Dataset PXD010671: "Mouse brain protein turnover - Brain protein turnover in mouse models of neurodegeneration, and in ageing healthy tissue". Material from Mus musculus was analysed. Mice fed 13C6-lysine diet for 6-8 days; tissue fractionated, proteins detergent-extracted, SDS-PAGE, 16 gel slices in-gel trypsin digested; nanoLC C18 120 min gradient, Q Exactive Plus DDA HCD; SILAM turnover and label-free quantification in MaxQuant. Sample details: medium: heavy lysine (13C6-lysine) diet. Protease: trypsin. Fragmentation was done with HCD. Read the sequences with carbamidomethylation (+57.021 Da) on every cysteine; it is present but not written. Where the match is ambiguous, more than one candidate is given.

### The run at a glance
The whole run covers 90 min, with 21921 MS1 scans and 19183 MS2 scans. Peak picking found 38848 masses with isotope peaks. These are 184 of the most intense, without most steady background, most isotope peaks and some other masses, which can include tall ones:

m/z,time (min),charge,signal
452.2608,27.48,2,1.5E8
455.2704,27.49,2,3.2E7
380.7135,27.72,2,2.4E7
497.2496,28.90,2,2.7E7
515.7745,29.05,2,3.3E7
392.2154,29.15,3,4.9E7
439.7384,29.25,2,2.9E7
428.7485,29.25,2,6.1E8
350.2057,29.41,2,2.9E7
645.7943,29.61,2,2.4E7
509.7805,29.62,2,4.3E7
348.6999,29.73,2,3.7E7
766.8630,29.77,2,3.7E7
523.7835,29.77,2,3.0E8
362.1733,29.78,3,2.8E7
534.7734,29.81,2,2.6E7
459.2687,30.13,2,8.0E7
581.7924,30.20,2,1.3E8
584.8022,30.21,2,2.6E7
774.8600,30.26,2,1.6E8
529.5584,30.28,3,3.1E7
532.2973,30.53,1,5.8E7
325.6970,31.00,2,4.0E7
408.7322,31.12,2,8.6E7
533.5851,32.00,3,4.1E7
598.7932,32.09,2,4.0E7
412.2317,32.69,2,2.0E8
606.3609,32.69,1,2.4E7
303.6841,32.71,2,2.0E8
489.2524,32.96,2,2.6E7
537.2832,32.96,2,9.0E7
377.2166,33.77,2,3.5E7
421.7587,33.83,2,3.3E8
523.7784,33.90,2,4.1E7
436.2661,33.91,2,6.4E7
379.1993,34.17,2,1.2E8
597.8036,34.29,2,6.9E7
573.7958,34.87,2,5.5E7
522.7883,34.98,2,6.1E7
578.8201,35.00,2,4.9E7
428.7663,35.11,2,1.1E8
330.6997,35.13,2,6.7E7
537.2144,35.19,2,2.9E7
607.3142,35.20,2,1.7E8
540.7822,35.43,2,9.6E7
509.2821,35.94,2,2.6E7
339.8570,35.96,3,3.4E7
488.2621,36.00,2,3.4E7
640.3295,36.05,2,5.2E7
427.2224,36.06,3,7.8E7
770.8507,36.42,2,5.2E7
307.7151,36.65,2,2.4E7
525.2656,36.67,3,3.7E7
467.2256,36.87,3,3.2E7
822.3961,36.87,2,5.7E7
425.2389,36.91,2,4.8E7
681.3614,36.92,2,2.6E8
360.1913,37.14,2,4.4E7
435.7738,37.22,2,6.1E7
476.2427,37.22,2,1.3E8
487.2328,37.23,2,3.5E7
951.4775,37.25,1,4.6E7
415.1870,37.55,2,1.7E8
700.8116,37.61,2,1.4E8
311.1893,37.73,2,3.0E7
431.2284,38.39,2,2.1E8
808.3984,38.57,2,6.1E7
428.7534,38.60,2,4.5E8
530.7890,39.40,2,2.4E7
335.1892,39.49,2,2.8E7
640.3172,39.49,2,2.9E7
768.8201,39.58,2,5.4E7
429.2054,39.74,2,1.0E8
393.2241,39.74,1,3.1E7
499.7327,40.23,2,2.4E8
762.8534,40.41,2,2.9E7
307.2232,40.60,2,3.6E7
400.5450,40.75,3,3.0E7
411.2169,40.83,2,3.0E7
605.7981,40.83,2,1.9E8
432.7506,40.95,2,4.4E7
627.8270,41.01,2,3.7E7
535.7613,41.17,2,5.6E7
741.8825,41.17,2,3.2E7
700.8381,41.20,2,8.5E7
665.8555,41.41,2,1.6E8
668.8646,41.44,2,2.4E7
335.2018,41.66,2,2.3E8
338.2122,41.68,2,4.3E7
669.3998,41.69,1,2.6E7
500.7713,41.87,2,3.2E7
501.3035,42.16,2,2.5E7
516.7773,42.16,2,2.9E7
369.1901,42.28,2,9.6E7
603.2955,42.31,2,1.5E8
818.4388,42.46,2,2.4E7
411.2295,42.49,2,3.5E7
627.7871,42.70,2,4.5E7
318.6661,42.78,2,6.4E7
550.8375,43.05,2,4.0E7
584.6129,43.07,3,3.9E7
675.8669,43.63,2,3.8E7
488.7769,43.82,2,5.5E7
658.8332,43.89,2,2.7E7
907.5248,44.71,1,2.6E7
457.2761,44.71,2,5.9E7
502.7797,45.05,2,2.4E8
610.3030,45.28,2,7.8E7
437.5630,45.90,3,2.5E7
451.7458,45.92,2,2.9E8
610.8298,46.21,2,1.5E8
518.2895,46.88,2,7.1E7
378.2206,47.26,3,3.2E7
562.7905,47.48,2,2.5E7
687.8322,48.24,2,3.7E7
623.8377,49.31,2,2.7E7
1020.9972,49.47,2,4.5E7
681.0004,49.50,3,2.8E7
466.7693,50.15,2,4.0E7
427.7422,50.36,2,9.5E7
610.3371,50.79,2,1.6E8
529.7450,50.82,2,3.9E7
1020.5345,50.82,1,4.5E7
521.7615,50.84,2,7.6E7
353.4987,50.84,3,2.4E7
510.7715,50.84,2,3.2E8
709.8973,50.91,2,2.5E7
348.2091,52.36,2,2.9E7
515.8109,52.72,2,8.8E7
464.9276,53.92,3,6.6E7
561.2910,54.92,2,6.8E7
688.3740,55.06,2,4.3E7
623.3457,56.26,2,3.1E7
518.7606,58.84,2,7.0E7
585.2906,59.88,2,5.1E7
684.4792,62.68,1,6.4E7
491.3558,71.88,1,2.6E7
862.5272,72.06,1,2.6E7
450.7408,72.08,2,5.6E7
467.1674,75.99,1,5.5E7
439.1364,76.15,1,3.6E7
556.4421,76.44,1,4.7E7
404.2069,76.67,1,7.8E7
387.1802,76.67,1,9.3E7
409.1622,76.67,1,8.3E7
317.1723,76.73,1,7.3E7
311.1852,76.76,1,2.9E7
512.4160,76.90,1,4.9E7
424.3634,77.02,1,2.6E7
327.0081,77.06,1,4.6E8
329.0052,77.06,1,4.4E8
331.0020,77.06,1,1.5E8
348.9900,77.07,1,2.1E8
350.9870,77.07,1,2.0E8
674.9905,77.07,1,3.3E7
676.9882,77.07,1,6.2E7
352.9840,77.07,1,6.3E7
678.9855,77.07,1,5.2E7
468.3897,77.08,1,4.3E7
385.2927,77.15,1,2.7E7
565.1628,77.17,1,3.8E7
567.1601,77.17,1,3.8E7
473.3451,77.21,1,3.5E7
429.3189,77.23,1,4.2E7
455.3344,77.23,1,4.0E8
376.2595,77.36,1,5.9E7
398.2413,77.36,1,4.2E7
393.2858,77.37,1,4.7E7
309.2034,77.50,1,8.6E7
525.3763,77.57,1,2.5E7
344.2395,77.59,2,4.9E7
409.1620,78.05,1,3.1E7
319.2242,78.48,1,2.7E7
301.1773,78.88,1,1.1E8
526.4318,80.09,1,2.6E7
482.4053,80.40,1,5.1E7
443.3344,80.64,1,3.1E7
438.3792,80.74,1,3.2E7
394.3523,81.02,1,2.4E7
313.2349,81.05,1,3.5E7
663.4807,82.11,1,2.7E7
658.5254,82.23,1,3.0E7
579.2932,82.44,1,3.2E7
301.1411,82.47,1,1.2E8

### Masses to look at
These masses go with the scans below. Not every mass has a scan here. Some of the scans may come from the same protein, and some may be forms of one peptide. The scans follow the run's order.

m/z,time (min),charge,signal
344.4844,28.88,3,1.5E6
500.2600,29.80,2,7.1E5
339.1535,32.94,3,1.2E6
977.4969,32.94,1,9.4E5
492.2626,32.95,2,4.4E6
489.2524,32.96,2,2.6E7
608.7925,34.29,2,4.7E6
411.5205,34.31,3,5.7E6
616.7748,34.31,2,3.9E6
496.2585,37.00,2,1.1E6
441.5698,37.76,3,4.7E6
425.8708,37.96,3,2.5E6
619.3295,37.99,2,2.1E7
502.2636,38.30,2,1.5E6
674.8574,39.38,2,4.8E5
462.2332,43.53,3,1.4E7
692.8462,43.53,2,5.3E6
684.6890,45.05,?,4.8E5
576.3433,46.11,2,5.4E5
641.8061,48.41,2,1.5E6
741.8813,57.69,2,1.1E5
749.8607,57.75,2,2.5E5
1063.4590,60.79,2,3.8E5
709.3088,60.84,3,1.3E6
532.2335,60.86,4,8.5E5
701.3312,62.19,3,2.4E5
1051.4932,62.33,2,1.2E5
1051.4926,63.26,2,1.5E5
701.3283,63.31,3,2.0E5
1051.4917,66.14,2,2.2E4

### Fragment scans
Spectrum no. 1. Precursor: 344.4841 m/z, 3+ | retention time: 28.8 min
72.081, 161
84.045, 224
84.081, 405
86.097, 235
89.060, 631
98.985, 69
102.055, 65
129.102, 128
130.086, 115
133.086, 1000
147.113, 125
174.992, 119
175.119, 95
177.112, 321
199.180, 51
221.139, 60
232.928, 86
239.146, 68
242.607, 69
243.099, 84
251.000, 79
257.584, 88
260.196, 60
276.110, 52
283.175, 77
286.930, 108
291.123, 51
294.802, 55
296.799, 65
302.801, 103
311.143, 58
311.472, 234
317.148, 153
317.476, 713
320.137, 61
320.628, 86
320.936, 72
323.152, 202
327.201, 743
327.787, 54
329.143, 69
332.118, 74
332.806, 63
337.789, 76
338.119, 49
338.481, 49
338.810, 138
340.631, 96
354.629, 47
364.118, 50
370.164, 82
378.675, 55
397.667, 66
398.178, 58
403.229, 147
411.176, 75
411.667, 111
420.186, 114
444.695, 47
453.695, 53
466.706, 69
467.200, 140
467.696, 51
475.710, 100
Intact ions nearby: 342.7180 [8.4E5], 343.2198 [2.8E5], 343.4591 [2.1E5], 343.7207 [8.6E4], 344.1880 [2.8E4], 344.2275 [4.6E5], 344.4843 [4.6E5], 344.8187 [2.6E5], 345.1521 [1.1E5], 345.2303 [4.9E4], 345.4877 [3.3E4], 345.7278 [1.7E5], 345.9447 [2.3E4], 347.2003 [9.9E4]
Candidates: {"QM(ox)VETELK plus a calcium ion in place of two protons (+37.947 Da), site not determined": 0.25}
Labelled peaks: immonium V at 72.081, immonium E-H2O at 84.045, immonium K-NH3 at 84.081, immonium L/I at 86.097, immonium E at 102.055, y1-H2O+ at 129.102, y1-NH3+ at 130.086, y1+ at 147.113, y2+ at 260.196, y5-H2O++ at 320.137, y5-NH3++ at 320.628, precursor-CH4SO+++ at 323.152, y5++ at 329.143, precursor-H2O+++ at 338.481, precursor-NH3+++ at 338.810, y6-NH3++ at 370.164, y6++ at 378.675

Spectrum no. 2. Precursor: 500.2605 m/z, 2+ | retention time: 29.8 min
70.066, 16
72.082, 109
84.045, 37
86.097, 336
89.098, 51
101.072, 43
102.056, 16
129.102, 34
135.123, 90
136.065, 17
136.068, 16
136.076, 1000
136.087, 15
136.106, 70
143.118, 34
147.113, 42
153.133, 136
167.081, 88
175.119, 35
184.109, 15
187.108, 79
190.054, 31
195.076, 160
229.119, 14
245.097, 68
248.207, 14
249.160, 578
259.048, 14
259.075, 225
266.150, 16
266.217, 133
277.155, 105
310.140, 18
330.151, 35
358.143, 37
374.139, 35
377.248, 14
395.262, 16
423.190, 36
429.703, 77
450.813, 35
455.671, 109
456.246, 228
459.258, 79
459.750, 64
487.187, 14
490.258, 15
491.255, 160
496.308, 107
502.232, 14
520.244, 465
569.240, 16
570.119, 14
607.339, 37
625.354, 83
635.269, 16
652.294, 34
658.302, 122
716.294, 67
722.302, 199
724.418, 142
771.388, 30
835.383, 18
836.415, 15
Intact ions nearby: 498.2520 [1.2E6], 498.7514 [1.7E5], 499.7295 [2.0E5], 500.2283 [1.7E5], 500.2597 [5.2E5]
Candidates: {"QM(ox)VETELK(+6)": 0.99}
Labelled peaks: immonium V at 72.082, immonium E-H2O at 84.045, immonium L/I at 86.097, a1+ at 101.072, immonium E at 102.056, y1-H2O+ at 135.123, y1-NH3+ at 136.106, y1+ at 153.133, y2-H2O+ at 248.207, b2-NH3+ at 259.075, y2+ at 266.217, b3-NH3+ at 358.143, y3-H2O+ at 377.248, y3+ at 395.262, b4-NH3+ at 487.187, precursor-H2O++ at 491.255, y4+ at 496.308, y5-H2O+ at 607.339, y5+ at 625.354, b6-H2O+ at 716.294, y6+ at 724.418

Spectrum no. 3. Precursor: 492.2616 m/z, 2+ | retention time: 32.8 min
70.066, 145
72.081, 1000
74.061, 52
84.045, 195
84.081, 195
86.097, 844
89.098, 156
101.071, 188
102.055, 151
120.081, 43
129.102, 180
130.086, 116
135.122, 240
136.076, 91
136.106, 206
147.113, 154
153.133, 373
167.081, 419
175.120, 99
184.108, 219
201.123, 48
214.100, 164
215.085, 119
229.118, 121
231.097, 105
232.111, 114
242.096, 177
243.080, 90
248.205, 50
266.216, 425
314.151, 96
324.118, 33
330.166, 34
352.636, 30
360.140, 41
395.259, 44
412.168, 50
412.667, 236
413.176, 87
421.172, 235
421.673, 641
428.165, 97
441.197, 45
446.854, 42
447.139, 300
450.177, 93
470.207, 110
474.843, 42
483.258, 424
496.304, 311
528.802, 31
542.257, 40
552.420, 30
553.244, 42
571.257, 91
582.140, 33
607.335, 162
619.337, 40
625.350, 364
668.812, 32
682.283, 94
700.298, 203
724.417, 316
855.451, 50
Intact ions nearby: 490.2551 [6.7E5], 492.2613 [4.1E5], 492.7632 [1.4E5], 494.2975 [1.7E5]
Against scan 2, the neutral mass is about 16.00 Da lighter. The peaks in common include that scan's y1+, y2+, y3+, y4+, y5+ and y6+.
Candidates: {"QMVETELK(+6)": 0.99}
Labelled peaks: immonium V at 72.081, immonium T at 74.061, immonium E-H2O at 84.045, immonium L/I at 86.097, a1+ at 101.071, immonium E at 102.055, y1-H2O+ at 135.122, y1-NH3+ at 136.106, y1+ at 153.133, int VE-CO at 201.123, int VE at 229.118, int ET at 231.097, a2+ at 232.111, b2-H2O+ at 242.096, b2-NH3+ at 243.080, y2-H2O+ at 248.205, y2+ at 266.216, int VET at 330.166, int ETE at 360.140, y3+ at 395.259, b4-H2O+ at 470.207, precursor-H2O++ at 483.258, y4+ at 496.304, b5-H2O+ at 571.257, y5-H2O+ at 607.335, y5+ at 625.350, b6-H2O+ at 700.298, y6+ at 724.417, y7+ at 855.451

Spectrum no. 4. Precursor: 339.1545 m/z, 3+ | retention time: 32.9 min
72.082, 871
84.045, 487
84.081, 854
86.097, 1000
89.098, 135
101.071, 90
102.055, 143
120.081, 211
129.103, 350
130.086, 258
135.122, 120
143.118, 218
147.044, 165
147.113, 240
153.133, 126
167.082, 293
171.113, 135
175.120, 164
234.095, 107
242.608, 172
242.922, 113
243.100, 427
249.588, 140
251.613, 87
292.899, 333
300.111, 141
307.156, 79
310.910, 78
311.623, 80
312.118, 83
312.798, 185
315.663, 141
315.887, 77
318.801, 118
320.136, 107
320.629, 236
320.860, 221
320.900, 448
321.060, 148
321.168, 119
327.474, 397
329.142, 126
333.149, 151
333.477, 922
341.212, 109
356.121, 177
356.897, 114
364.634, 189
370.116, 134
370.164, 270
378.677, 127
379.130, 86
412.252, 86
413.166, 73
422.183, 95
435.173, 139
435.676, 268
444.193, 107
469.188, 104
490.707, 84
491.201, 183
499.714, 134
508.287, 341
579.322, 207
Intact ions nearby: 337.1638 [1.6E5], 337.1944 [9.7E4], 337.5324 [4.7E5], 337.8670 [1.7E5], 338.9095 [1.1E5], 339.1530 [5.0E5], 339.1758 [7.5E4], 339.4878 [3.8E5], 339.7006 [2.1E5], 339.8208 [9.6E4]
Candidates: no confident match

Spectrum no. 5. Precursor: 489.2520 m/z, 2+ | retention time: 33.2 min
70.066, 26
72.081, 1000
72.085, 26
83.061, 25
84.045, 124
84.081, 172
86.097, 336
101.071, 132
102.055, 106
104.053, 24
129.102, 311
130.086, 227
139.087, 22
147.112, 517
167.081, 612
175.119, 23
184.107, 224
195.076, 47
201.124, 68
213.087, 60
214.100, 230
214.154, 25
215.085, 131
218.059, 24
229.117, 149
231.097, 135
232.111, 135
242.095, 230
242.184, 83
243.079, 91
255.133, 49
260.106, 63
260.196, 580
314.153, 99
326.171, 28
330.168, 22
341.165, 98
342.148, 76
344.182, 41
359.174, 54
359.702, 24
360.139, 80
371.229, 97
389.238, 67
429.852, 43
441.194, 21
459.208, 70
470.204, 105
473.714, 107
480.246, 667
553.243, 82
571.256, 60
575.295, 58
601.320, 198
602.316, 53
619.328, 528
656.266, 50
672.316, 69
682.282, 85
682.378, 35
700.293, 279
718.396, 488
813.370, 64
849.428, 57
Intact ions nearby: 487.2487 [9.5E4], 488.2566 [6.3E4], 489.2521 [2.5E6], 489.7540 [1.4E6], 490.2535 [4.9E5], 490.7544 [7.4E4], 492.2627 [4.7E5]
Against scan 3, this peptide measures about 6.02 Da lighter. Shifted by that mass: scan 3's y1+ to 147.112, y2+ to 260.196, y3+ to 389.238, y5+ to 619.328, y6+ to 718.396.
Candidates: {"QMVETELK": 0.99}
Labelled peaks: immonium V at 72.081, immonium E-H2O at 84.045, immonium K-NH3 at 84.081, immonium L/I at 86.097, a1+ at 101.071, immonium E at 102.055, immonium M at 104.053, y1-H2O+ at 129.102, y1-NH3+ at 130.086, y1+ at 147.112, int VE-CO at 201.124, int ET-H2O at 213.087, int VE at 229.117, int ET at 231.097, a2+ at 232.111, b2-H2O+ at 242.095, y2-H2O+ at 242.184, b2-NH3+ at 243.079, b2+ at 260.106, y2+ at 260.196, int TEL-H2O at 326.171, int VET at 330.168, b3-H2O+ at 341.165, b3-NH3+ at 342.148, int TEL at 344.182, b3+ at 359.174, y6++ at 359.702, int ETE at 360.139, y3-H2O+ at 371.229, y3+ at 389.238, int VETE at 459.208, b4-H2O+ at 470.204, precursor-H2O++ at 480.246, b5-H2O+ at 571.256, y5-H2O+ at 601.320, y5+ at 619.328, b6-H2O+ at 700.293, y6+ at 718.396

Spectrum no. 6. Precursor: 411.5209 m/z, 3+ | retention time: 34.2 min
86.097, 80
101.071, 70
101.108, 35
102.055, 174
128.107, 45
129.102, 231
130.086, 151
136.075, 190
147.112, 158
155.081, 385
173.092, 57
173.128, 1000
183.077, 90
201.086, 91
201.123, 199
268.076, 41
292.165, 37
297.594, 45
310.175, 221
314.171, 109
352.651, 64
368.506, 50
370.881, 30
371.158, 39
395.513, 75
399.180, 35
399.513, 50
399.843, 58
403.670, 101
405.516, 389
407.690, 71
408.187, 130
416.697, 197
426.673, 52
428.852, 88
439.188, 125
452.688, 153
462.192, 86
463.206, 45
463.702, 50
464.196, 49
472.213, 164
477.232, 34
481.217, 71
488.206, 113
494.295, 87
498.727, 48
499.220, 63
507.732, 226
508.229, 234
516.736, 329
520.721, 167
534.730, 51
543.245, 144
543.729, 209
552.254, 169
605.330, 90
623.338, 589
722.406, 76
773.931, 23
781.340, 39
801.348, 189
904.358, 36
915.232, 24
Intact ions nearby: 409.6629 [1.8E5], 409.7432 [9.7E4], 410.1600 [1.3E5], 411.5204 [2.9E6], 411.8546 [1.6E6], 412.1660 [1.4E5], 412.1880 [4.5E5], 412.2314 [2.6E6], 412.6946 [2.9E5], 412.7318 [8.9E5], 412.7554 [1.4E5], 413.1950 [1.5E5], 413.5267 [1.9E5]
Candidates: {"EAAENSLVAYK with a calcium ion in place of two protons (+37.947 Da); the site is not settled": 0.90}
Labelled peaks: immonium L/I at 86.097, immonium K at 101.108, a1+ at 102.055, y1-H2O+ at 129.102, y1-NH3+ at 130.086, immonium Y at 136.075, y1+ at 147.112, a2+ at 173.092, b2-H2O+ at 183.077, b2+ at 201.086, y2-H2O+ at 292.165, y2+ at 310.175, y10+++ at 368.506, precursor-H2O+++ at 405.516, y8-H2O++ at 472.213, y8++ at 481.217, y9-H2O++ at 507.732, y9-H2O++ 13C at 508.229, y9++ at 516.736, y10-H2O++ at 543.245, y10++ at 552.254

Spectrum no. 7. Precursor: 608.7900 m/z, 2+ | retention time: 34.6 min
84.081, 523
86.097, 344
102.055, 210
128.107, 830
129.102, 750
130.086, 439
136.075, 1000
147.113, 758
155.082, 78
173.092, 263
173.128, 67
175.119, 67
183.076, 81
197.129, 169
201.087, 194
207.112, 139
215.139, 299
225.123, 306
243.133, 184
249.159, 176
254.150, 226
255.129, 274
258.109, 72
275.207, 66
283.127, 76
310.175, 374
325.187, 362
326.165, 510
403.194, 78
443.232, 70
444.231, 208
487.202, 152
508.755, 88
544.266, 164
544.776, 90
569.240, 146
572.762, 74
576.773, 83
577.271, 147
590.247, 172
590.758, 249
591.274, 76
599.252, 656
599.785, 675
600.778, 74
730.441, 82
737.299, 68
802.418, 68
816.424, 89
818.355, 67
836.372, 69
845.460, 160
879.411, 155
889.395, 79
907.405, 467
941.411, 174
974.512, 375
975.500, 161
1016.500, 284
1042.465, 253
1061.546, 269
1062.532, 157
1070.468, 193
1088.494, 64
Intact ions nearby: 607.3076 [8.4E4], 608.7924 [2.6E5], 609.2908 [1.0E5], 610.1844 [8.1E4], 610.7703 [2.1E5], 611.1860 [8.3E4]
Compared with scan 6, this peptide measures about 15.98 Da lighter. Shared peaks include scan 6's b2+, y1+ and y2+. Shifted by that mass, divided by the ion's charge: scan 6's y9++ to 508.755, y10++ to 544.266.
Candidates: {"EAAENSLVAYK + a sodium ion in place of a proton (+21.982 Da) (site open)": 0.90}
Labelled peaks: immonium K-NH3 at 84.081, immonium L/I at 86.097, a1+ at 102.055, y1-H2O+ at 129.102, y1-NH3+ at 130.086, immonium Y at 136.075, y1+ at 147.113, a2+ at 173.092, b2-H2O+ at 183.076, b2+ at 201.087, y2+ at 310.175, y9++ at 508.755, y10++ at 544.266, precursor-H2O++ at 599.785, b7+ at 737.299, b8-H2O+ at 818.355, b8+ at 836.372, a9+ at 879.411, b9-H2O+ at 889.395, b9+ at 907.405, y9+ at 1016.500, b10+ at 1070.468

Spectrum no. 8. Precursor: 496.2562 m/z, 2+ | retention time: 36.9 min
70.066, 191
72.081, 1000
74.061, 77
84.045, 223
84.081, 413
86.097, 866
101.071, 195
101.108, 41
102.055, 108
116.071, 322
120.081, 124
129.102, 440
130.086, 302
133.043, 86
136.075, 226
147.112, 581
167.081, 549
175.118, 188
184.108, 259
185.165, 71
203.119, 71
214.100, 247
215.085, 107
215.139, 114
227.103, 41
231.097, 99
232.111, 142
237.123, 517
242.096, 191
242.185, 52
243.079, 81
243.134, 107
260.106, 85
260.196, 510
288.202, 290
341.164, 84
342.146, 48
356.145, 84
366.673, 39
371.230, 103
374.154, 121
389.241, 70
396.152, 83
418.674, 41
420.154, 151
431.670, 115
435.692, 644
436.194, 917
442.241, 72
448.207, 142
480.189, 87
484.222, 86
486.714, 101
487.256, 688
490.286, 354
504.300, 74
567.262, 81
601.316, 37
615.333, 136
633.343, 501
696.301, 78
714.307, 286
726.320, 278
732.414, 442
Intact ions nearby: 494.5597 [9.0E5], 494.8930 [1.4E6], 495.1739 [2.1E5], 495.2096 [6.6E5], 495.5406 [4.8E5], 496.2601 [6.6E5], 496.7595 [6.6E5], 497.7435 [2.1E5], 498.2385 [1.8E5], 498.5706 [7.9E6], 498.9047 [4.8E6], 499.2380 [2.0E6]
Compared with scan 5, the neutral mass is about 14.01 Da heavier. Shared peaks include that scan's b2+, y1+, y2+ and y3+. Shifted by that mass: scan 5's y5+ to 633.343, y6+ to 732.414.
Candidates: {"QMVE(me)TELK": 0.90}
Labelled peaks: immonium V at 72.081, immonium T at 74.061, immonium E-H2O at 84.045, immonium K-NH3 at 84.081, immonium L/I at 86.097, a1+ at 101.071, immonium K at 101.108, immonium E at 102.055, y1-H2O+ at 129.102, y1-NH3+ at 130.086, y1+ at 147.112, int VE(me)-CO at 215.139, int TE at 231.097, a2+ at 232.111, b2-H2O+ at 242.096, y2-H2O+ at 242.185, b2-NH3+ at 243.079, int VE(me) at 243.134, b2+ at 260.106, y2+ at 260.196, b3-H2O+ at 341.164, b3-NH3+ at 342.146, int E(me)TE-H2O at 356.145, y3-H2O+ at 371.230, int E(me)TE at 374.154, y3+ at 389.241, b4-H2O+ at 484.222, precursor-H2O++ at 487.256, y4+ at 490.286, y5-H2O+ at 615.333, y5+ at 633.343, b6-H2O+ at 714.307, y6+ at 732.414

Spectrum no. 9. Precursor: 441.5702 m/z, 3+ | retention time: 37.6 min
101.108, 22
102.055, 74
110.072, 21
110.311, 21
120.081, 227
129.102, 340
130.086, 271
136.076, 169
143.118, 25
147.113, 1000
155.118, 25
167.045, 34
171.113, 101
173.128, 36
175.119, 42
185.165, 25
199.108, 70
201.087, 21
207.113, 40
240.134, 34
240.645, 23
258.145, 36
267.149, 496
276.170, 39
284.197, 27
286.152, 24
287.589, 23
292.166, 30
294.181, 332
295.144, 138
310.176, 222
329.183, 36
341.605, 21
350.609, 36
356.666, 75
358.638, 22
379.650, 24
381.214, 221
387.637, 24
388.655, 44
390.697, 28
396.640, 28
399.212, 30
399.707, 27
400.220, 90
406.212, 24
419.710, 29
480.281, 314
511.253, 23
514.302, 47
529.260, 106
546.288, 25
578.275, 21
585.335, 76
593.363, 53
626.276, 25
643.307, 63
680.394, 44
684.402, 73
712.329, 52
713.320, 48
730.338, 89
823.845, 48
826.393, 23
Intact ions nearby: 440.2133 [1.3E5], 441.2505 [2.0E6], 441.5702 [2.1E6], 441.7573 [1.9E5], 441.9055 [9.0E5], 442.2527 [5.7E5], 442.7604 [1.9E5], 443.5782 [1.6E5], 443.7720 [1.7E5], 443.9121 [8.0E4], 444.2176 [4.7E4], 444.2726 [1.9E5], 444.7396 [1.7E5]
Candidates: {"KEAAENSLVAYK": 0.99}
Labelled peaks: a1+ at 101.108, immonium E at 102.055, y1-H2O+ at 129.102, y1-NH3+ at 130.086, immonium Y at 136.076, int VA-CO at 143.118, y1+ at 147.113, int VA at 171.113, int EA at 201.087, b2-H2O+ at 240.134, y4++ at 240.645, b2+ at 258.145, int LVA at 284.197, y2-H2O+ at 292.166, y2+ at 310.176, b3+ at 329.183, b7-H2O++ at 356.666, y3+ at 381.214, b4+ at 400.220, y4+ at 480.281, b5-H2O+ at 511.253, b5+ at 529.260, y5+ at 593.363, b6-NH3+ at 626.276, b6+ at 643.307, y6+ at 680.394, b7-H2O+ at 712.329, b7+ at 730.338, b8-NH3+ at 826.393

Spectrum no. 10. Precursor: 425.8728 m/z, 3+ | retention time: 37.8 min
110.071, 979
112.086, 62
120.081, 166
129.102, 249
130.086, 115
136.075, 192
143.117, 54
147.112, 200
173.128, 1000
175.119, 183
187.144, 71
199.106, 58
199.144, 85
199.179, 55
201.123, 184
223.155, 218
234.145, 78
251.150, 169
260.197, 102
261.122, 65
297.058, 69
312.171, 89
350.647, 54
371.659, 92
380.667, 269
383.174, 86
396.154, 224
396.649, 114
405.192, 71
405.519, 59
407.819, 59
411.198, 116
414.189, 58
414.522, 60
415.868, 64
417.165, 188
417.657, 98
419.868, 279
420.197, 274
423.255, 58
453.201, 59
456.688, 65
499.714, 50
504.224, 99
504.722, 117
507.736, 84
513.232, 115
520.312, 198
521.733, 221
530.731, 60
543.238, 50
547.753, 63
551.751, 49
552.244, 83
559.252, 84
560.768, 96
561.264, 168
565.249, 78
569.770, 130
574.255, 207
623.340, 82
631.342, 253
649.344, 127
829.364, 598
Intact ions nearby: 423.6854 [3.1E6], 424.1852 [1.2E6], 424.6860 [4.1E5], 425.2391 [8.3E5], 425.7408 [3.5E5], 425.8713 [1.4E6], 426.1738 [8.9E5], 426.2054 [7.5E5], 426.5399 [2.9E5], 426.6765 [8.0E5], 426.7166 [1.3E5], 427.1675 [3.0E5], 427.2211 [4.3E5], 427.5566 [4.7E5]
Candidates: {"HLIPAANTGESK + a calcium ion in place of two protons (+37.947 Da) (site open)": 0.30}
Labelled peaks: immonium H at 110.071, y1-H2O+ at 129.102, y1-NH3+ at 130.086, y1+ at 147.112, a2+ at 223.155, y2+ at 234.145, b2+ at 251.150, precursor-H2O+++ at 419.868, precursor-NH3+++ at 420.197, y9++ at 456.688, y10-H2O++ at 504.224, y10-NH3++ at 504.722, y10++ at 513.232, b10++ at 521.733, y11-H2O++ at 560.768, y11-NH3++ at 561.264, b11++ at 565.249, y11++ at 569.770

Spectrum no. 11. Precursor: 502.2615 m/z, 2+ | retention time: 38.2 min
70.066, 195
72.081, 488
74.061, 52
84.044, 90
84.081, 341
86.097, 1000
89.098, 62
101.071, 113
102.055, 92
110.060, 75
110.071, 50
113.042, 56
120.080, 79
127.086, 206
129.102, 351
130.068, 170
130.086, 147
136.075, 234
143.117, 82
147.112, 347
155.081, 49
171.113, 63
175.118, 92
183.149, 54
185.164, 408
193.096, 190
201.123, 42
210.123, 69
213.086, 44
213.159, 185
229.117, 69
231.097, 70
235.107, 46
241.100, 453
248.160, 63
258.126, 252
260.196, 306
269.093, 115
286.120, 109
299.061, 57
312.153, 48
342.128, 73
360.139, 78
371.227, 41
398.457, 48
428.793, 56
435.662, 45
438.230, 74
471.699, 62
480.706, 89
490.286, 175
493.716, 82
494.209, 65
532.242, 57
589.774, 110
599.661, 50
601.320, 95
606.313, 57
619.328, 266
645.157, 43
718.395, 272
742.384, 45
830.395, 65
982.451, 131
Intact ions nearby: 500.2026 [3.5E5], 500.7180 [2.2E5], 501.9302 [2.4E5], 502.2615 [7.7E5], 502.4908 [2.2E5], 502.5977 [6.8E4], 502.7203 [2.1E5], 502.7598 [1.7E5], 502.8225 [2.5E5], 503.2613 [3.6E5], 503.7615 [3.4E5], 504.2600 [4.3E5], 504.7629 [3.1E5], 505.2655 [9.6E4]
Relative to scan 5, this peptide measures about 26.02 Da heavier. Shared peaks include that scan's y1+, y2+, y5+ and y6+. Moved by the same mass: that scan's b2+ to 286.120.
Candidates: {"(+26)-QMVETELK": 0.90}
Labelled peaks: immonium V at 72.081, immonium T at 74.061, immonium E-H2O at 84.044, immonium K-NH3 at 84.081, immonium L/I at 86.097, immonium Q at 101.071, immonium E at 102.055, a1+ at 127.086, y1-H2O+ at 129.102, y1-NH3+ at 130.086, y1+ at 147.112, b1+ at 155.081, int VE-CO at 201.123, int ET-H2O at 213.086, int VE at 229.117, int ET at 231.097, a2+ at 258.126, y2+ at 260.196, b2-NH3+ at 269.093, b2+ at 286.120, int ETE-H2O at 342.128, int ETE at 360.139, y3-H2O+ at 371.227, y4+ at 490.286, y5-H2O+ at 601.320, y5+ at 619.328, y6+ at 718.395

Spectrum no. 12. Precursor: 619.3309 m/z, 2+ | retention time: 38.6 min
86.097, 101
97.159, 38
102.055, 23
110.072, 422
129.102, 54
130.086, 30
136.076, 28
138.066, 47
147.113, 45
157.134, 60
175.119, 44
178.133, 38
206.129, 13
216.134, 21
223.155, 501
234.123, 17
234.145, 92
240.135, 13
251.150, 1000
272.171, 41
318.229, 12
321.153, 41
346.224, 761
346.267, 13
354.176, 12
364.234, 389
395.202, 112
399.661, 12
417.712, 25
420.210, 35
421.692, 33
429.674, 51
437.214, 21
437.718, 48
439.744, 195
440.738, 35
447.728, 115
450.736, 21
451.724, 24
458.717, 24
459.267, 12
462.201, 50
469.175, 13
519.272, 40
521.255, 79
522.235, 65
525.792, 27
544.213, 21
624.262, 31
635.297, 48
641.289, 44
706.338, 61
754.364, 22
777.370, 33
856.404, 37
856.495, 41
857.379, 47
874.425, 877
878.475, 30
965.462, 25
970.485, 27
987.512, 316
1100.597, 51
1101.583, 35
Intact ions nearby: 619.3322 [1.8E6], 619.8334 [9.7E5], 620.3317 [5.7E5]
Candidates: {"HLIPAANTGESK": 0.99}
Labelled peaks: immonium L/I at 86.097, immonium E at 102.055, immonium H at 110.072, y1-H2O+ at 129.102, y1-NH3+ at 130.086, y1+ at 147.113, y2-H2O+ at 216.134, a2+ at 223.155, y2+ at 234.145, int PAA at 240.135, b2+ at 251.150, b3-H2O+ at 346.224, int PAAN at 354.176, b3+ at 364.234, y4+ at 420.210, y9++ at 437.718, y5+ at 521.255, y6+ at 635.297, y7+ at 706.338, y8+ at 777.370, y9-H2O+ at 856.404, y9+ at 874.425, y10-NH3+ at 970.485, y10+ at 987.512, y11+ at 1100.597

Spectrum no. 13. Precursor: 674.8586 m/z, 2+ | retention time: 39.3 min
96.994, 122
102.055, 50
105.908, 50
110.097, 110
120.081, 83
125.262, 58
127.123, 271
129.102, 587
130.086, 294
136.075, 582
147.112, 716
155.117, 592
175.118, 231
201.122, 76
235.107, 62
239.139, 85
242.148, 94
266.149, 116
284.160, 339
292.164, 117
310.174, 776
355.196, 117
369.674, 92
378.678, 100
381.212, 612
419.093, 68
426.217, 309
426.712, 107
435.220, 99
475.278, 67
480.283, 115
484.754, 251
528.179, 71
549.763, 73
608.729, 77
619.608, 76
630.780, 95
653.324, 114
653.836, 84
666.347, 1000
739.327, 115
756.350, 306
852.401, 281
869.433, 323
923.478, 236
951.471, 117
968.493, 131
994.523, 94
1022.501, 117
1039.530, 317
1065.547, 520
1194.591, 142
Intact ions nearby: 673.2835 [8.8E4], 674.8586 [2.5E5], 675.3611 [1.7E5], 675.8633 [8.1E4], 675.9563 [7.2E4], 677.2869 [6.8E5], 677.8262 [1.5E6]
Relative to scan 9, the neutral mass is about 26.01 Da heavier. Recurring here: scan 9's y1+, y2+, y3+ and y4+. Shifted by that mass: scan 9's b2+ to 284.160, b3+ to 355.196, b7+ to 756.350.
Candidates: {"(+26)-KEAAENSLVAYK": 0.90}
Labelled peaks: immonium E at 102.055, a1+ at 127.123, y1-H2O+ at 129.102, y1-NH3+ at 130.086, immonium Y at 136.075, y1+ at 147.112, b1+ at 155.117, int SL at 201.122, int AY at 235.107, b2-H2O+ at 266.149, b2+ at 284.160, y2-H2O+ at 292.164, y2+ at 310.174, b3+ at 355.196, b7-H2O++ at 369.674, b7++ at 378.678, y3+ at 381.212, b8-H2O++ at 426.217, b8++ at 435.220, y4+ at 480.283, b9++ at 484.754, precursor-NH3++ at 666.347, b7-NH3+ at 739.327, b7+ at 756.350, b8-NH3+ at 852.401, b8+ at 869.433, y8+ at 923.478, b9-NH3+ at 951.471, b9+ at 968.493, y9+ at 994.523, b10-NH3+ at 1022.501, b10+ at 1039.530, y10+ at 1065.547, y11+ at 1194.591

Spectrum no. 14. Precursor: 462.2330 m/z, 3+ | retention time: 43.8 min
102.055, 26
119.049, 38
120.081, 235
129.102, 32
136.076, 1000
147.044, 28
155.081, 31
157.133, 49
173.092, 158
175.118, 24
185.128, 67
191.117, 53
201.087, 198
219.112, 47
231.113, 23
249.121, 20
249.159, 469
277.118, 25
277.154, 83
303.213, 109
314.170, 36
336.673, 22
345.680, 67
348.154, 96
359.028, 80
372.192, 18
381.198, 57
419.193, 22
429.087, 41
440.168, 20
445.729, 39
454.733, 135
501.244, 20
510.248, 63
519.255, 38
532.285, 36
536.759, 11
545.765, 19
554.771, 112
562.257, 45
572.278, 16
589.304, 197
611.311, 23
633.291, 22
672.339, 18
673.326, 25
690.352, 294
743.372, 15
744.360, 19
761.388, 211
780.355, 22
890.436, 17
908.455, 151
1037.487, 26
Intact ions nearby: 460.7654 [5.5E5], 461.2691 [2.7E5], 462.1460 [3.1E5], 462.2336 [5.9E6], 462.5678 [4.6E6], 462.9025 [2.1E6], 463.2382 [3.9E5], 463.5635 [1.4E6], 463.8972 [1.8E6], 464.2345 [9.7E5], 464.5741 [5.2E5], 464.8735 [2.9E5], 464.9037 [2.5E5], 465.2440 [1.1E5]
Candidates: {"YLAEFATGNDRK": 0.99}
Labelled peaks: immonium E at 102.055, immonium F at 120.081, y1-H2O+ at 129.102, immonium Y at 136.076, int AT-H2O at 155.081, int LA-CO at 157.133, int AT at 173.092, int LA at 185.128, int FA-CO at 191.117, int AE at 201.087, int FA at 219.112, int EF-CO at 249.121, a2+ at 249.159, int EF at 277.118, b2+ at 277.154, y2+ at 303.213, int LAE at 314.170, y6-H2O++ at 336.673, y6++ at 345.680, int AEF at 348.154, y7-H2O++ at 372.192, y7++ at 381.198, int AEFA at 419.193, y8-H2O++ at 445.729, y8++ at 454.733, y9-H2O++ at 510.248, y9++ at 519.255, y4+ at 532.285, y10-H2O++ at 545.765, y10++ at 554.771, y5-NH3+ at 572.278, y5+ at 589.304, y11++ at 611.311, y6-H2O+ at 672.339, y6-NH3+ at 673.326, y6+ at 690.352, y7-H2O+ at 743.372, y7-NH3+ at 744.360, y7+ at 761.388, y8+ at 908.455

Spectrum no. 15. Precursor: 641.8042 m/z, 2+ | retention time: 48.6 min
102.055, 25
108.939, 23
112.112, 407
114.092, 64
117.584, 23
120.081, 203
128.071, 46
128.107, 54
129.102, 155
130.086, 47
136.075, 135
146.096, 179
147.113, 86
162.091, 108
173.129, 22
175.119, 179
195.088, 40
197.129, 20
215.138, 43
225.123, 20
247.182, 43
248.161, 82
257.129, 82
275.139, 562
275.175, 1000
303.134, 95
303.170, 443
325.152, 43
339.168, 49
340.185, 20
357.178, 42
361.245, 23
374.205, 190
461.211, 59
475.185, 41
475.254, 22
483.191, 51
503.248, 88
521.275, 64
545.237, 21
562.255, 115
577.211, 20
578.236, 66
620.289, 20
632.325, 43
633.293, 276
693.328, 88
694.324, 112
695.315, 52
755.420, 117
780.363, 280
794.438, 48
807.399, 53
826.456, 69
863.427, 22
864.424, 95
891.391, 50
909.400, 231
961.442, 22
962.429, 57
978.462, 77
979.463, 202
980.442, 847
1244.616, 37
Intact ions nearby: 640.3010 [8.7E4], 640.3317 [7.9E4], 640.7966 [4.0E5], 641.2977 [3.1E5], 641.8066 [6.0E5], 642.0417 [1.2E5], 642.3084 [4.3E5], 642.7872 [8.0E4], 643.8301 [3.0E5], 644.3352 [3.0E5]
Candidates: {"(+26)-YLAEFATGNDR": 0.80}
Labelled peaks: immonium E at 102.055, immonium F at 120.081, immonium Y at 136.075, a1+ at 162.091, y1+ at 175.119, a2+ at 275.175, b2+ at 303.170, b3+ at 374.205, y4+ at 461.211, a4+ at 475.254, b4+ at 503.248, y5-NH3+ at 545.237, y5+ at 562.255, y6+ at 633.293, y7+ at 780.363, y8-H2O+ at 891.391, y8+ at 909.400, y9-H2O+ at 962.429, y9+ at 980.442

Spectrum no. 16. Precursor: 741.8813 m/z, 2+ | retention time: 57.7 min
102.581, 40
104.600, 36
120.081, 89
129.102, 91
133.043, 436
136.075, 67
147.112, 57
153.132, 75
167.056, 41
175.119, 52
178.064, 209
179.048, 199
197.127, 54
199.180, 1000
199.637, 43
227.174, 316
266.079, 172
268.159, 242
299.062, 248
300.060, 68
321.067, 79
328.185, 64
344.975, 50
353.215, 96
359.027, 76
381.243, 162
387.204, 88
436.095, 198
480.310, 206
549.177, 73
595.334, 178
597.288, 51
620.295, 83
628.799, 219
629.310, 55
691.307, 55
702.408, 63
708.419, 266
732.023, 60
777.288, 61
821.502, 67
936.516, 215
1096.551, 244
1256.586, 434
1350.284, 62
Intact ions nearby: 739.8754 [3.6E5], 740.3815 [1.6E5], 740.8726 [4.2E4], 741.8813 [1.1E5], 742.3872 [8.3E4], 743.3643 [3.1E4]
Candidates: {"LICCDILDVLDK(+6)": 0.99}
Labelled peaks: immonium C(cam) at 133.043, y1+ at 153.132, a2+ at 199.180, b2+ at 227.174, y2+ at 268.159, int CC at 321.067, int LDV at 328.185, y3+ at 381.243, b3+ at 387.204, int CCD at 436.095, y4+ at 480.310, int ICCD at 549.177, y5+ at 595.334, y10++ at 628.799, y6+ at 708.419, y7+ at 821.502, y9+ at 1096.551, y10+ at 1256.586

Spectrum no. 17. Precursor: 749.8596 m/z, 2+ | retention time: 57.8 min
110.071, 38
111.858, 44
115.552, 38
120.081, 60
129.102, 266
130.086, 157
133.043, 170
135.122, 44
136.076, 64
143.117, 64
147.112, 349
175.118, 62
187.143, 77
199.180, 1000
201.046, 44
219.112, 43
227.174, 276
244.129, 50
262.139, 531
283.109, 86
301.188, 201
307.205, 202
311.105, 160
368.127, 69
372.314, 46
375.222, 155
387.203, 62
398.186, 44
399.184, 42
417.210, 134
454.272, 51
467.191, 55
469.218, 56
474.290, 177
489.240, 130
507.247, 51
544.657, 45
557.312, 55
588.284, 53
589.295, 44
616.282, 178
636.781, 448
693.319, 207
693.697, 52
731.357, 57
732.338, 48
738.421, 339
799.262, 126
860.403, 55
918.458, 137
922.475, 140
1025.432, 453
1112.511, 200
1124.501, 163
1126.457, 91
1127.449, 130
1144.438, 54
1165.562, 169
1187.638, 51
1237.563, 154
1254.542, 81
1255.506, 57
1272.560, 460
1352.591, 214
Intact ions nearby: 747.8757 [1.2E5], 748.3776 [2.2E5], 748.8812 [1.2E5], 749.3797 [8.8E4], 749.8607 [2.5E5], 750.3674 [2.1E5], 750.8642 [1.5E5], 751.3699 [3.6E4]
Against scan 16, the neutral mass is about 15.96 Da heavier. Recurring here: that scan's b2+ and b3+. Shifted by that mass, divided by the ion's charge: that scan's y9+ to 1112.511, y10+ to 1272.560, y10++ to 636.781.
Candidates: {"LICCDILDVLDK with a sodium ion in place of a proton (+21.982 Da) (unlocalised)": 0.90}
Labelled peaks: y1-H2O+ at 129.102, y1-NH3+ at 130.086, immonium C(cam) at 133.043, y1+ at 147.112, a2+ at 199.180, b2+ at 227.174, y2-H2O+ at 244.129, y2+ at 262.139, y3+ at 375.222, b3+ at 387.203, y4+ at 474.290, y10++ at 636.781, y11++ at 693.319, b8+ at 1025.432, y9+ at 1112.511, b9+ at 1124.501, y10-H2O+ at 1254.542, y10+ at 1272.560

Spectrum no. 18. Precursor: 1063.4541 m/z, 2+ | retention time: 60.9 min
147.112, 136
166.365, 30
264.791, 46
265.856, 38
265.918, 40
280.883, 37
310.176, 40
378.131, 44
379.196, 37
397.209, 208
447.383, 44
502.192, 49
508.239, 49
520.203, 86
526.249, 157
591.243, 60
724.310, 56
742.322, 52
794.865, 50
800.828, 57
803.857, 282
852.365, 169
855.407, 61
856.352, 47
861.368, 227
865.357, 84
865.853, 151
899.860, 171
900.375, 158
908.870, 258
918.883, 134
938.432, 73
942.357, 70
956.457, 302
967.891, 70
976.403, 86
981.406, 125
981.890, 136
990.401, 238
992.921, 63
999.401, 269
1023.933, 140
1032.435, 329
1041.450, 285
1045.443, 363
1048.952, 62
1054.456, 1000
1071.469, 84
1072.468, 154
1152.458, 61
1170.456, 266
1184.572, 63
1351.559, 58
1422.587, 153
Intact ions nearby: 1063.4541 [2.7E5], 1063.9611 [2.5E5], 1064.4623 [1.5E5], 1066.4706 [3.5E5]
Candidates: {"AAFDDAIAELDTLSEESYK plus a calcium ion in place of two protons (+37.947 Da), site not determined": 0.90}
Labelled peaks: y1+ at 147.112, y2+ at 310.176, int FDD at 378.131, y3-H2O+ at 379.196, y3+ at 397.209, b5-H2O+ at 502.192, y4-H2O+ at 508.239, b5+ at 520.203, y4+ at 526.249, b6+ at 591.243, y6-H2O+ at 724.310, y6+ at 742.322, y14-H2O++ at 794.865, y14++ at 803.857, y15-H2O++ at 852.365, y7+ at 855.407, y15++ at 861.368, y16++ at 918.883, y8-H2O+ at 938.432, b9+ at 942.357, y8+ at 956.457, precursor-H2O++ at 1054.456, y9+ at 1071.469, b11-H2O+ at 1152.458, b11+ at 1170.456, y10+ at 1184.572, y11+ at 1351.559, y12+ at 1422.587

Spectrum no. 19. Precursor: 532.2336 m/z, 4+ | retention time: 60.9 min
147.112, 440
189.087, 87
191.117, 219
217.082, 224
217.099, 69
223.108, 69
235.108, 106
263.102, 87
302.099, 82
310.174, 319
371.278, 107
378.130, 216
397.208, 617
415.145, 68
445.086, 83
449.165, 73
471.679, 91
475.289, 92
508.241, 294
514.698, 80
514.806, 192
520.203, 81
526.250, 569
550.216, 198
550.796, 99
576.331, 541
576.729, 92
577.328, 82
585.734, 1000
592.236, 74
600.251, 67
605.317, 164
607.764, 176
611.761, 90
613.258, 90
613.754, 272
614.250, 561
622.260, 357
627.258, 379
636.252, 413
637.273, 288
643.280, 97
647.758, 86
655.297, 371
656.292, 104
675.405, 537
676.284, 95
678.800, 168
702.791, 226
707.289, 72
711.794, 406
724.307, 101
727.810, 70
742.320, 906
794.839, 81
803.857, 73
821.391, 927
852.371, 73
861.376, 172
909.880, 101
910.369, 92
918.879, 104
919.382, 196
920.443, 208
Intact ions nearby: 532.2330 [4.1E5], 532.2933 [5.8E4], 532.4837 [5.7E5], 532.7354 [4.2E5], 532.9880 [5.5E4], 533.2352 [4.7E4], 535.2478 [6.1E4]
The same neutral mass as scan 18, at another charge and at about the same time. A modification may sit on another residue here, which would move the fragments between the two sites. Recurring here: scan 18's y1+, y2+, y3+, y4+, y6+, y14++, y15++ and y16++.
Candidates: {"AAFDDAIAELDTLSEESYK + a calcium ion in place of two protons (+37.947 Da) (site open)": 0.90}
Labelled peaks: y1+ at 147.112, int DDA at 302.099, y2+ at 310.174, int FDD at 378.130, y3+ at 397.208, int AFDD at 449.165, y4-H2O+ at 508.241, b5+ at 520.203, y4+ at 526.250, y10++ at 611.761, y5-H2O+ at 637.273, y5+ at 655.297, y11++ at 676.284, y12-H2O++ at 702.791, y12++ at 711.794, y6-H2O+ at 724.307, y6+ at 742.320, y14++ at 803.857, y15-H2O++ at 852.371, y15++ at 861.376, y16-H2O++ at 909.880, y16-NH3++ at 910.369, y16++ at 918.879, y16++ 13C at 919.382

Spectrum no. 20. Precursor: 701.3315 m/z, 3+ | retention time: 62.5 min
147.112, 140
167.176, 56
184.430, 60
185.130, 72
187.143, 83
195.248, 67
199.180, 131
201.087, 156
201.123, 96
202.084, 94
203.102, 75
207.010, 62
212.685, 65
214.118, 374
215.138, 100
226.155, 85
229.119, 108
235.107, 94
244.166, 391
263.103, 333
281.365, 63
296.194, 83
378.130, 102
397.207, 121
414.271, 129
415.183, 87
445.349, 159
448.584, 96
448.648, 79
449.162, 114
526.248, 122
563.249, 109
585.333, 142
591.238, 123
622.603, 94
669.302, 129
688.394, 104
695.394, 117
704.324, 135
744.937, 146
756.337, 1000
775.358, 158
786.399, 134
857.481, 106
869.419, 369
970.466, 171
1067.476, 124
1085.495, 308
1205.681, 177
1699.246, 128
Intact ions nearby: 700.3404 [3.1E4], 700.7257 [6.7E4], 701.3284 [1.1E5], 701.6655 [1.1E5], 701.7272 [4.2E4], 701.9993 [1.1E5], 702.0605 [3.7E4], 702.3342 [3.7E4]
Compared with scan 18, this peptide measures about 23.92 Da lighter. Shared peaks include that scan's b6+, y1+, y3+ and y4+.
Candidates: {"AAFDDAIAELDTLSE(me)ESYK": 0.85}
Labelled peaks: y1+ at 147.112, int FDD at 378.130, y3+ at 397.207, int DDAI at 415.183, int AFDD at 449.162, y4+ at 526.248, b6+ at 591.238, y5+ at 669.302, b7+ at 704.324, y6+ at 756.337, b8+ at 775.358, y7+ at 869.419, y8+ at 970.466, y9-H2O+ at 1067.476, y9+ at 1085.495

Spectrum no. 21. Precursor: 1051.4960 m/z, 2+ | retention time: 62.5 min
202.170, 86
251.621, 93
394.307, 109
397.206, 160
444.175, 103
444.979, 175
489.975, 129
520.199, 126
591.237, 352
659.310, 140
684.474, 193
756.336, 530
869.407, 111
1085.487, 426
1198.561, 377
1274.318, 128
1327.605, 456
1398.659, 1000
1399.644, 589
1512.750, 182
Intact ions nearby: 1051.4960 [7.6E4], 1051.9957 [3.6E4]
Candidates: {"AAFDDAIAELDTLSE(me)ESYK": 0.20, "AAFDDAIAELDTLSEE(me)SYK": 0.20}
Localization is not certain.
Labelled peaks, taking the likeliest candidate: y3+ at 397.206, b5+ at 520.199, b6+ at 591.237, y6+ at 756.336, y7+ at 869.407, y9+ at 1085.487, y10+ at 1198.561, y11+ at 1327.605, y12+ at 1398.659

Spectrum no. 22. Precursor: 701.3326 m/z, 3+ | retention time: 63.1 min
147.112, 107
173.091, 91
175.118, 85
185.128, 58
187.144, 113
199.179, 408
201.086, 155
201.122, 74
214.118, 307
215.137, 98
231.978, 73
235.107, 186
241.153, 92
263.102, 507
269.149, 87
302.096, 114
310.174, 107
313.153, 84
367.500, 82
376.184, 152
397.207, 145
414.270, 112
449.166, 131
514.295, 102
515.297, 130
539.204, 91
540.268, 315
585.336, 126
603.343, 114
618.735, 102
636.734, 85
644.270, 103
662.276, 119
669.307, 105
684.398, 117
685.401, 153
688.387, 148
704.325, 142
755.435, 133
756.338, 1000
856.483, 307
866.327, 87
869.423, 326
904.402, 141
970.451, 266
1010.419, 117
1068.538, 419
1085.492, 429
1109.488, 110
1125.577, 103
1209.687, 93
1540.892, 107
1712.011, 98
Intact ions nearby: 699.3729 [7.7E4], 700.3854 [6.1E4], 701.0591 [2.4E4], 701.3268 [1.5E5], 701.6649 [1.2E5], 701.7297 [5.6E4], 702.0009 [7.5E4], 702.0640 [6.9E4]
Same precursor as scan 20. A modification may sit on another residue here, which would move the fragments between the two sites. Shared peaks include that scan's b7+, y1+, y3+, y5+, y6+, y7+ and y9+.
Candidates: {"AAFDDAIAELDTLSEE(me)SYK": 0.85}
Labelled peaks: y1+ at 147.112, int DDA at 302.096, y2+ at 310.174, y3+ at 397.207, int AFDD at 449.166, y4+ at 540.268, y5+ at 669.307, b7+ at 704.325, y6+ at 756.338, y7+ at 869.423, b9+ at 904.402, y9+ at 1085.492

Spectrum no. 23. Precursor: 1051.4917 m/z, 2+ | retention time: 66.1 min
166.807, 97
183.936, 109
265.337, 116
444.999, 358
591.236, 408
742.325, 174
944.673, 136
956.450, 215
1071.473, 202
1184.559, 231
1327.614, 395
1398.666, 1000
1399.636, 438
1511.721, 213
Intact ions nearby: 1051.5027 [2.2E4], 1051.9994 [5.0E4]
Candidates: {"AAFDDAIAE(me)LDTLSEESYK": 0.40}
Labelled peaks: b6+ at 591.236, y6+ at 742.325, y8+ at 956.450, y9+ at 1071.473, y10+ at 1184.559, y11+ at 1327.614, y12+ at 1398.666, y13+ at 1511.721

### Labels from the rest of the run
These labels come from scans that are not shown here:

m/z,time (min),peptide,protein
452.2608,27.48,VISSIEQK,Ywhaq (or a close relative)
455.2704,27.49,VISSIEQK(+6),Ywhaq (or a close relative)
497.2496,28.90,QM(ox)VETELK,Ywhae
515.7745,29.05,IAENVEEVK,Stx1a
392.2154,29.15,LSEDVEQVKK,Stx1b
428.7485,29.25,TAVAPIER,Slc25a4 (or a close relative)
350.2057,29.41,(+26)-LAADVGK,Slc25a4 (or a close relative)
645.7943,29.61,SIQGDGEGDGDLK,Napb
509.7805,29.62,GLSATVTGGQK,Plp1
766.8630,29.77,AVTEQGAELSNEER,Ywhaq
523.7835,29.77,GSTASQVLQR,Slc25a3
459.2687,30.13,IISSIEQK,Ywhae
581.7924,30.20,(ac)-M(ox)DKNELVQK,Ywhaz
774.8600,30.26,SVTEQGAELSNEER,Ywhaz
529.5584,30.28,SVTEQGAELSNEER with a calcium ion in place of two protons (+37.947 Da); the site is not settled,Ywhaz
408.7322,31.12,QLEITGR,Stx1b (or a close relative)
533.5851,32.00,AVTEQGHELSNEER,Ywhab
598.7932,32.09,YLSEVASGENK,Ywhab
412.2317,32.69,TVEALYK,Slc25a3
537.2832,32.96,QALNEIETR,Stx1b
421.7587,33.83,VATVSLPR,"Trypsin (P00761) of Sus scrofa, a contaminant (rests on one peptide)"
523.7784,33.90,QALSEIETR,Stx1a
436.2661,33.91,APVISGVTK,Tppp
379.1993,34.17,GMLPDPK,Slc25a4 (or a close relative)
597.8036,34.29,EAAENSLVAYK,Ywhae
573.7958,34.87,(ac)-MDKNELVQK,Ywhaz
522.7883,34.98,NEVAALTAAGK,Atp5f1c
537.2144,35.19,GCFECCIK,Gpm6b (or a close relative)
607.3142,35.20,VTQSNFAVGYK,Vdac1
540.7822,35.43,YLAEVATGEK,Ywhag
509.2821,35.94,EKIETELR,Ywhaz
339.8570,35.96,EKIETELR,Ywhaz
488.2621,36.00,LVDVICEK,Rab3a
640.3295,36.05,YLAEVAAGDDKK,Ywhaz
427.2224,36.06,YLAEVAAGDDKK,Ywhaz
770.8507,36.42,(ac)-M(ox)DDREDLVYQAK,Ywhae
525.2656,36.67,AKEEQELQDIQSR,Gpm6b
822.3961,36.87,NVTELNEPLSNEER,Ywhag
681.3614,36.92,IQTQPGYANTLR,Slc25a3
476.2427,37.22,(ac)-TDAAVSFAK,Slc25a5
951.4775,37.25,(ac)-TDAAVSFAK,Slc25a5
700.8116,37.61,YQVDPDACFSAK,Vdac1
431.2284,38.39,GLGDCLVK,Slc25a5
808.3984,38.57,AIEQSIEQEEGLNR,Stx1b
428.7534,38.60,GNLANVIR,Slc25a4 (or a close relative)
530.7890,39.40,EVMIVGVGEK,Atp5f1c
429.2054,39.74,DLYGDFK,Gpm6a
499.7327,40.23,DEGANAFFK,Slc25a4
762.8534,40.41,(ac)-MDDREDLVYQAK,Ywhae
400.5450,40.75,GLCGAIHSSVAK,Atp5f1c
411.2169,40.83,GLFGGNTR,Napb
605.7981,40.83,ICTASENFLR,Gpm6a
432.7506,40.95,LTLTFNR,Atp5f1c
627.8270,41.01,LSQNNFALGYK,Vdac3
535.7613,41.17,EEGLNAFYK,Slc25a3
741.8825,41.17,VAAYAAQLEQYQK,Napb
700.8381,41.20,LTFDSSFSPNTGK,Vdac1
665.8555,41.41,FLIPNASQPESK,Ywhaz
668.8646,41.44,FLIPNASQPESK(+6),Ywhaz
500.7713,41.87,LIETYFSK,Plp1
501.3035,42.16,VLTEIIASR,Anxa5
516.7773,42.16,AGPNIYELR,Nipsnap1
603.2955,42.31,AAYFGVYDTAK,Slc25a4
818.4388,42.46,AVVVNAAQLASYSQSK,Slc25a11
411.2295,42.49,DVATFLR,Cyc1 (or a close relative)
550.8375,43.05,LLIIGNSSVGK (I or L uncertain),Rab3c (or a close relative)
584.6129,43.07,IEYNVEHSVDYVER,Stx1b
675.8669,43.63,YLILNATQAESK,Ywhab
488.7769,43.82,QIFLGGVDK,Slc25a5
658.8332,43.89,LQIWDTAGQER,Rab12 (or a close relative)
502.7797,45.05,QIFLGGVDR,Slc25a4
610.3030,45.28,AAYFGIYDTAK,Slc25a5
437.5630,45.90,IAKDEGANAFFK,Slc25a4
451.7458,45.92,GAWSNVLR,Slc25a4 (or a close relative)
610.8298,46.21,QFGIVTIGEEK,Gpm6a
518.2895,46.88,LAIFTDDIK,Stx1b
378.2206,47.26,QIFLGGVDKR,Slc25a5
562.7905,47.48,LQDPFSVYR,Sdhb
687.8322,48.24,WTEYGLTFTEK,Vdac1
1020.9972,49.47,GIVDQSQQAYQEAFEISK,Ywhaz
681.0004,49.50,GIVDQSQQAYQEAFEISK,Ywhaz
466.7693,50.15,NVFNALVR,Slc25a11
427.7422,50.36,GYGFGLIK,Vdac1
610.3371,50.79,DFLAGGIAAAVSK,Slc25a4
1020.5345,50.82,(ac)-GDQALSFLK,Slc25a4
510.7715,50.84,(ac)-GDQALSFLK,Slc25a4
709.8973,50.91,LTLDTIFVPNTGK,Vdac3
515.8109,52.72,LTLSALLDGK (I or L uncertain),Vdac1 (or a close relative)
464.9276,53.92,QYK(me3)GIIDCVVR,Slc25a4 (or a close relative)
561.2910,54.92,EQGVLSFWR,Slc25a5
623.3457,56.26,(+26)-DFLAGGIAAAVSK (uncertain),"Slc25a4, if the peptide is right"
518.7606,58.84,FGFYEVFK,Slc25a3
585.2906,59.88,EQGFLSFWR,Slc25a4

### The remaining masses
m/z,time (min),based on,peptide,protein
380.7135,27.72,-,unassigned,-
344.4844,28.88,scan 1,"QM(ox)VETELK plus a calcium ion in place of two protons (+37.947 Da), site not determined (only a guess)","Ywhae, if the peptide is right"
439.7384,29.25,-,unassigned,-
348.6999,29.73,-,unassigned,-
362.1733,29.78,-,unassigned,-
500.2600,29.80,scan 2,QM(ox)VETELK(+6),Ywhae
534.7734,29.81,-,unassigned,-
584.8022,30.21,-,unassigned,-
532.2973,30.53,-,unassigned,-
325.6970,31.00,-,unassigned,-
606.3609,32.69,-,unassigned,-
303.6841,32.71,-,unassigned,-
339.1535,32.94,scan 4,unassigned,-
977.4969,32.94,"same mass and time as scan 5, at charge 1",QMVETELK,Ywhae
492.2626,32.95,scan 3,QMVETELK(+6),Ywhae
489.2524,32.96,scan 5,QMVETELK,Ywhae
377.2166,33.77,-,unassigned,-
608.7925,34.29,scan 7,EAAENSLVAYK with a sodium ion in place of a proton (+21.982 Da); the site is not settled,Ywhae
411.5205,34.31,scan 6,"EAAENSLVAYK, carrying a calcium ion in place of two protons (+37.947 Da) at an undetermined site",Ywhae
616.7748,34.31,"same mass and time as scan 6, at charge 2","EAAENSLVAYK plus a calcium ion in place of two protons (+37.947 Da), site not determined",Ywhae
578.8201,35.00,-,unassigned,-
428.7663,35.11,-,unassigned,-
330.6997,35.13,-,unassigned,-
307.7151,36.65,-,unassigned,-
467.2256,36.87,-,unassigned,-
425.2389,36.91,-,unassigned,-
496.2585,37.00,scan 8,QMVE(me)TELK,Ywhae
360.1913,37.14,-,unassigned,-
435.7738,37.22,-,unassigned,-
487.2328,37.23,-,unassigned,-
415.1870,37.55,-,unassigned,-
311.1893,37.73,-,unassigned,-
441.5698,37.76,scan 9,KEAAENSLVAYK,Ywhae
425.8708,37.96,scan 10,HLIPAANTGESK with a calcium ion in place of two protons (+37.947 Da) (unlocalised) (only a guess),"Ywhae, if the peptide is right"
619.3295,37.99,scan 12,HLIPAANTGESK,Ywhae
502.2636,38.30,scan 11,(+26)-QMVETELK,Ywhae
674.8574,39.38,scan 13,(+26)-KEAAENSLVAYK,Ywhae
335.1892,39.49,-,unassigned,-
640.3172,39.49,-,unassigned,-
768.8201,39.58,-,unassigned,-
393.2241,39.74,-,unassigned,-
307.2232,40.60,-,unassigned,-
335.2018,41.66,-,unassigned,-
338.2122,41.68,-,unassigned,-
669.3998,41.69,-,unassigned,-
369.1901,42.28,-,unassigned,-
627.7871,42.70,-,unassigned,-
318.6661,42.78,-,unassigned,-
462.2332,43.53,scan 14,YLAEFATGNDRK,Ywhae
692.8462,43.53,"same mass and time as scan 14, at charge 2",YLAEFATGNDRK,Ywhae
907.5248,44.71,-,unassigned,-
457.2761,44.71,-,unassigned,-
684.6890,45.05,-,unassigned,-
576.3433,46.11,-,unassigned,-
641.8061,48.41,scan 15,(+26)-YLAEFATGNDR (uncertain),"Ywhae, if the peptide is right"
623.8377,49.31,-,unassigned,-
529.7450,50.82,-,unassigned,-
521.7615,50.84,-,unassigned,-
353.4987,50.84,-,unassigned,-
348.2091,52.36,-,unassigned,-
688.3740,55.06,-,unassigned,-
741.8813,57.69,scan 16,LICCDILDVLDK(+6),Ywhae
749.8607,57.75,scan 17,LICCDILDVLDK + a sodium ion in place of a proton (+21.982 Da) (site open),Ywhae
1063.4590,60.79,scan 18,"AAFDDAIAELDTLSEESYK, carrying a calcium ion in place of two protons (+37.947 Da) at an undetermined site",Ywhae
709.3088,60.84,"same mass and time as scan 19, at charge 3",AAFDDAIAELDTLSEESYK + a calcium ion in place of two protons (+37.947 Da) (site open),Ywhae
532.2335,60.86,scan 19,AAFDDAIAELDTLSEESYK + a calcium ion in place of two protons (+37.947 Da) (site open),Ywhae
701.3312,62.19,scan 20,AAFDDAIAELDTLSE(me)ESYK,Ywhae
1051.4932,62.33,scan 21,AAFDDAIAELDTLSE(me)ESYK (only a guess),"Ywhae, if the peptide is right"
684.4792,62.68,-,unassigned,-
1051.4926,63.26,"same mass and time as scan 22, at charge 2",AAFDDAIAELDTLSEE(me)SYK,Ywhae
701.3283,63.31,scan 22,AAFDDAIAELDTLSEE(me)SYK,Ywhae
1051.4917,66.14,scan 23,AAFDDAIAE(me)LDTLSEESYK (only a guess),"Ywhae, if the peptide is right"
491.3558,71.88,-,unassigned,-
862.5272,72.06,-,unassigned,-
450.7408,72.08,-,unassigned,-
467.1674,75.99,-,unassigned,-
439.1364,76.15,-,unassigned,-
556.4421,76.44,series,"likely a PEG-type polymer or detergent, in a series 44.026 Da apart in neutral mass",-
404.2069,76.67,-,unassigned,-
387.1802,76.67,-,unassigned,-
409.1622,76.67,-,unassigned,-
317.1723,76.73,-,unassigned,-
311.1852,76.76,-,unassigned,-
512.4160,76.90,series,"likely a PEG-type polymer or detergent, in a series 44.026 Da apart in neutral mass",-
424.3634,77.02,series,"likely a PEG-type polymer or detergent, in a series 44.026 Da apart in neutral mass",-
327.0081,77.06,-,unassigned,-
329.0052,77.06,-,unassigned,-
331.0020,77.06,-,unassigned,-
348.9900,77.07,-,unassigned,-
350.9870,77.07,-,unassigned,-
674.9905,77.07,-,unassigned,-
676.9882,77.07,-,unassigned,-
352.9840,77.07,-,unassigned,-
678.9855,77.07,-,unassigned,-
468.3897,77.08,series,"likely a PEG-type polymer or detergent, in a series 44.026 Da apart in neutral mass",-
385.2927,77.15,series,"likely a PEG-type polymer or detergent, in a series 44.026 Da apart in neutral mass",-
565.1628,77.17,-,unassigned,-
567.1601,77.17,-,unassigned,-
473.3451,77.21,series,"likely a PEG-type polymer or detergent, in a series 44.026 Da apart in neutral mass",-
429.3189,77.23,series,"likely a PEG-type polymer or detergent, in a series 44.026 Da apart in neutral mass",-
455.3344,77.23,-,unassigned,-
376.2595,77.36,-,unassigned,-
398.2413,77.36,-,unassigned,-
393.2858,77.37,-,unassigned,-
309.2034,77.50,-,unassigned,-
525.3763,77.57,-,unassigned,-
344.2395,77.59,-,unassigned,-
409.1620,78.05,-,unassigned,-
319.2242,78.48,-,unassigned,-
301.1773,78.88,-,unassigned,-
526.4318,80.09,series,"likely a PEG-type polymer or detergent, in a series 44.026 Da apart in neutral mass",-
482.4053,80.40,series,"likely a PEG-type polymer or detergent, in a series 44.026 Da apart in neutral mass",-
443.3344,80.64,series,"likely a PEG-type polymer or detergent, in a series 44.026 Da apart in neutral mass",-
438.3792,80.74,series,"likely a PEG-type polymer or detergent, in a series 44.026 Da apart in neutral mass",-
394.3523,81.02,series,"likely a PEG-type polymer or detergent, in a series 44.026 Da apart in neutral mass",-
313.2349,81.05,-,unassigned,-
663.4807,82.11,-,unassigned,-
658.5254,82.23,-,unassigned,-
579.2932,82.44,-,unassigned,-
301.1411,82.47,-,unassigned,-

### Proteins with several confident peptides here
- Scans 2, 3, 5, 6, 7, 8, 9, 11, 12, 13, 14, 16, 17, 18, 19, 20 and 22: 7 peptides of 14-3-3 protein epsilon (Ywhae, P62259). These scans cover residues 87-118, 131-153 and 197-215 of its 255 residues. Scans 1, 10, 15, 21 and 23 may belong here too.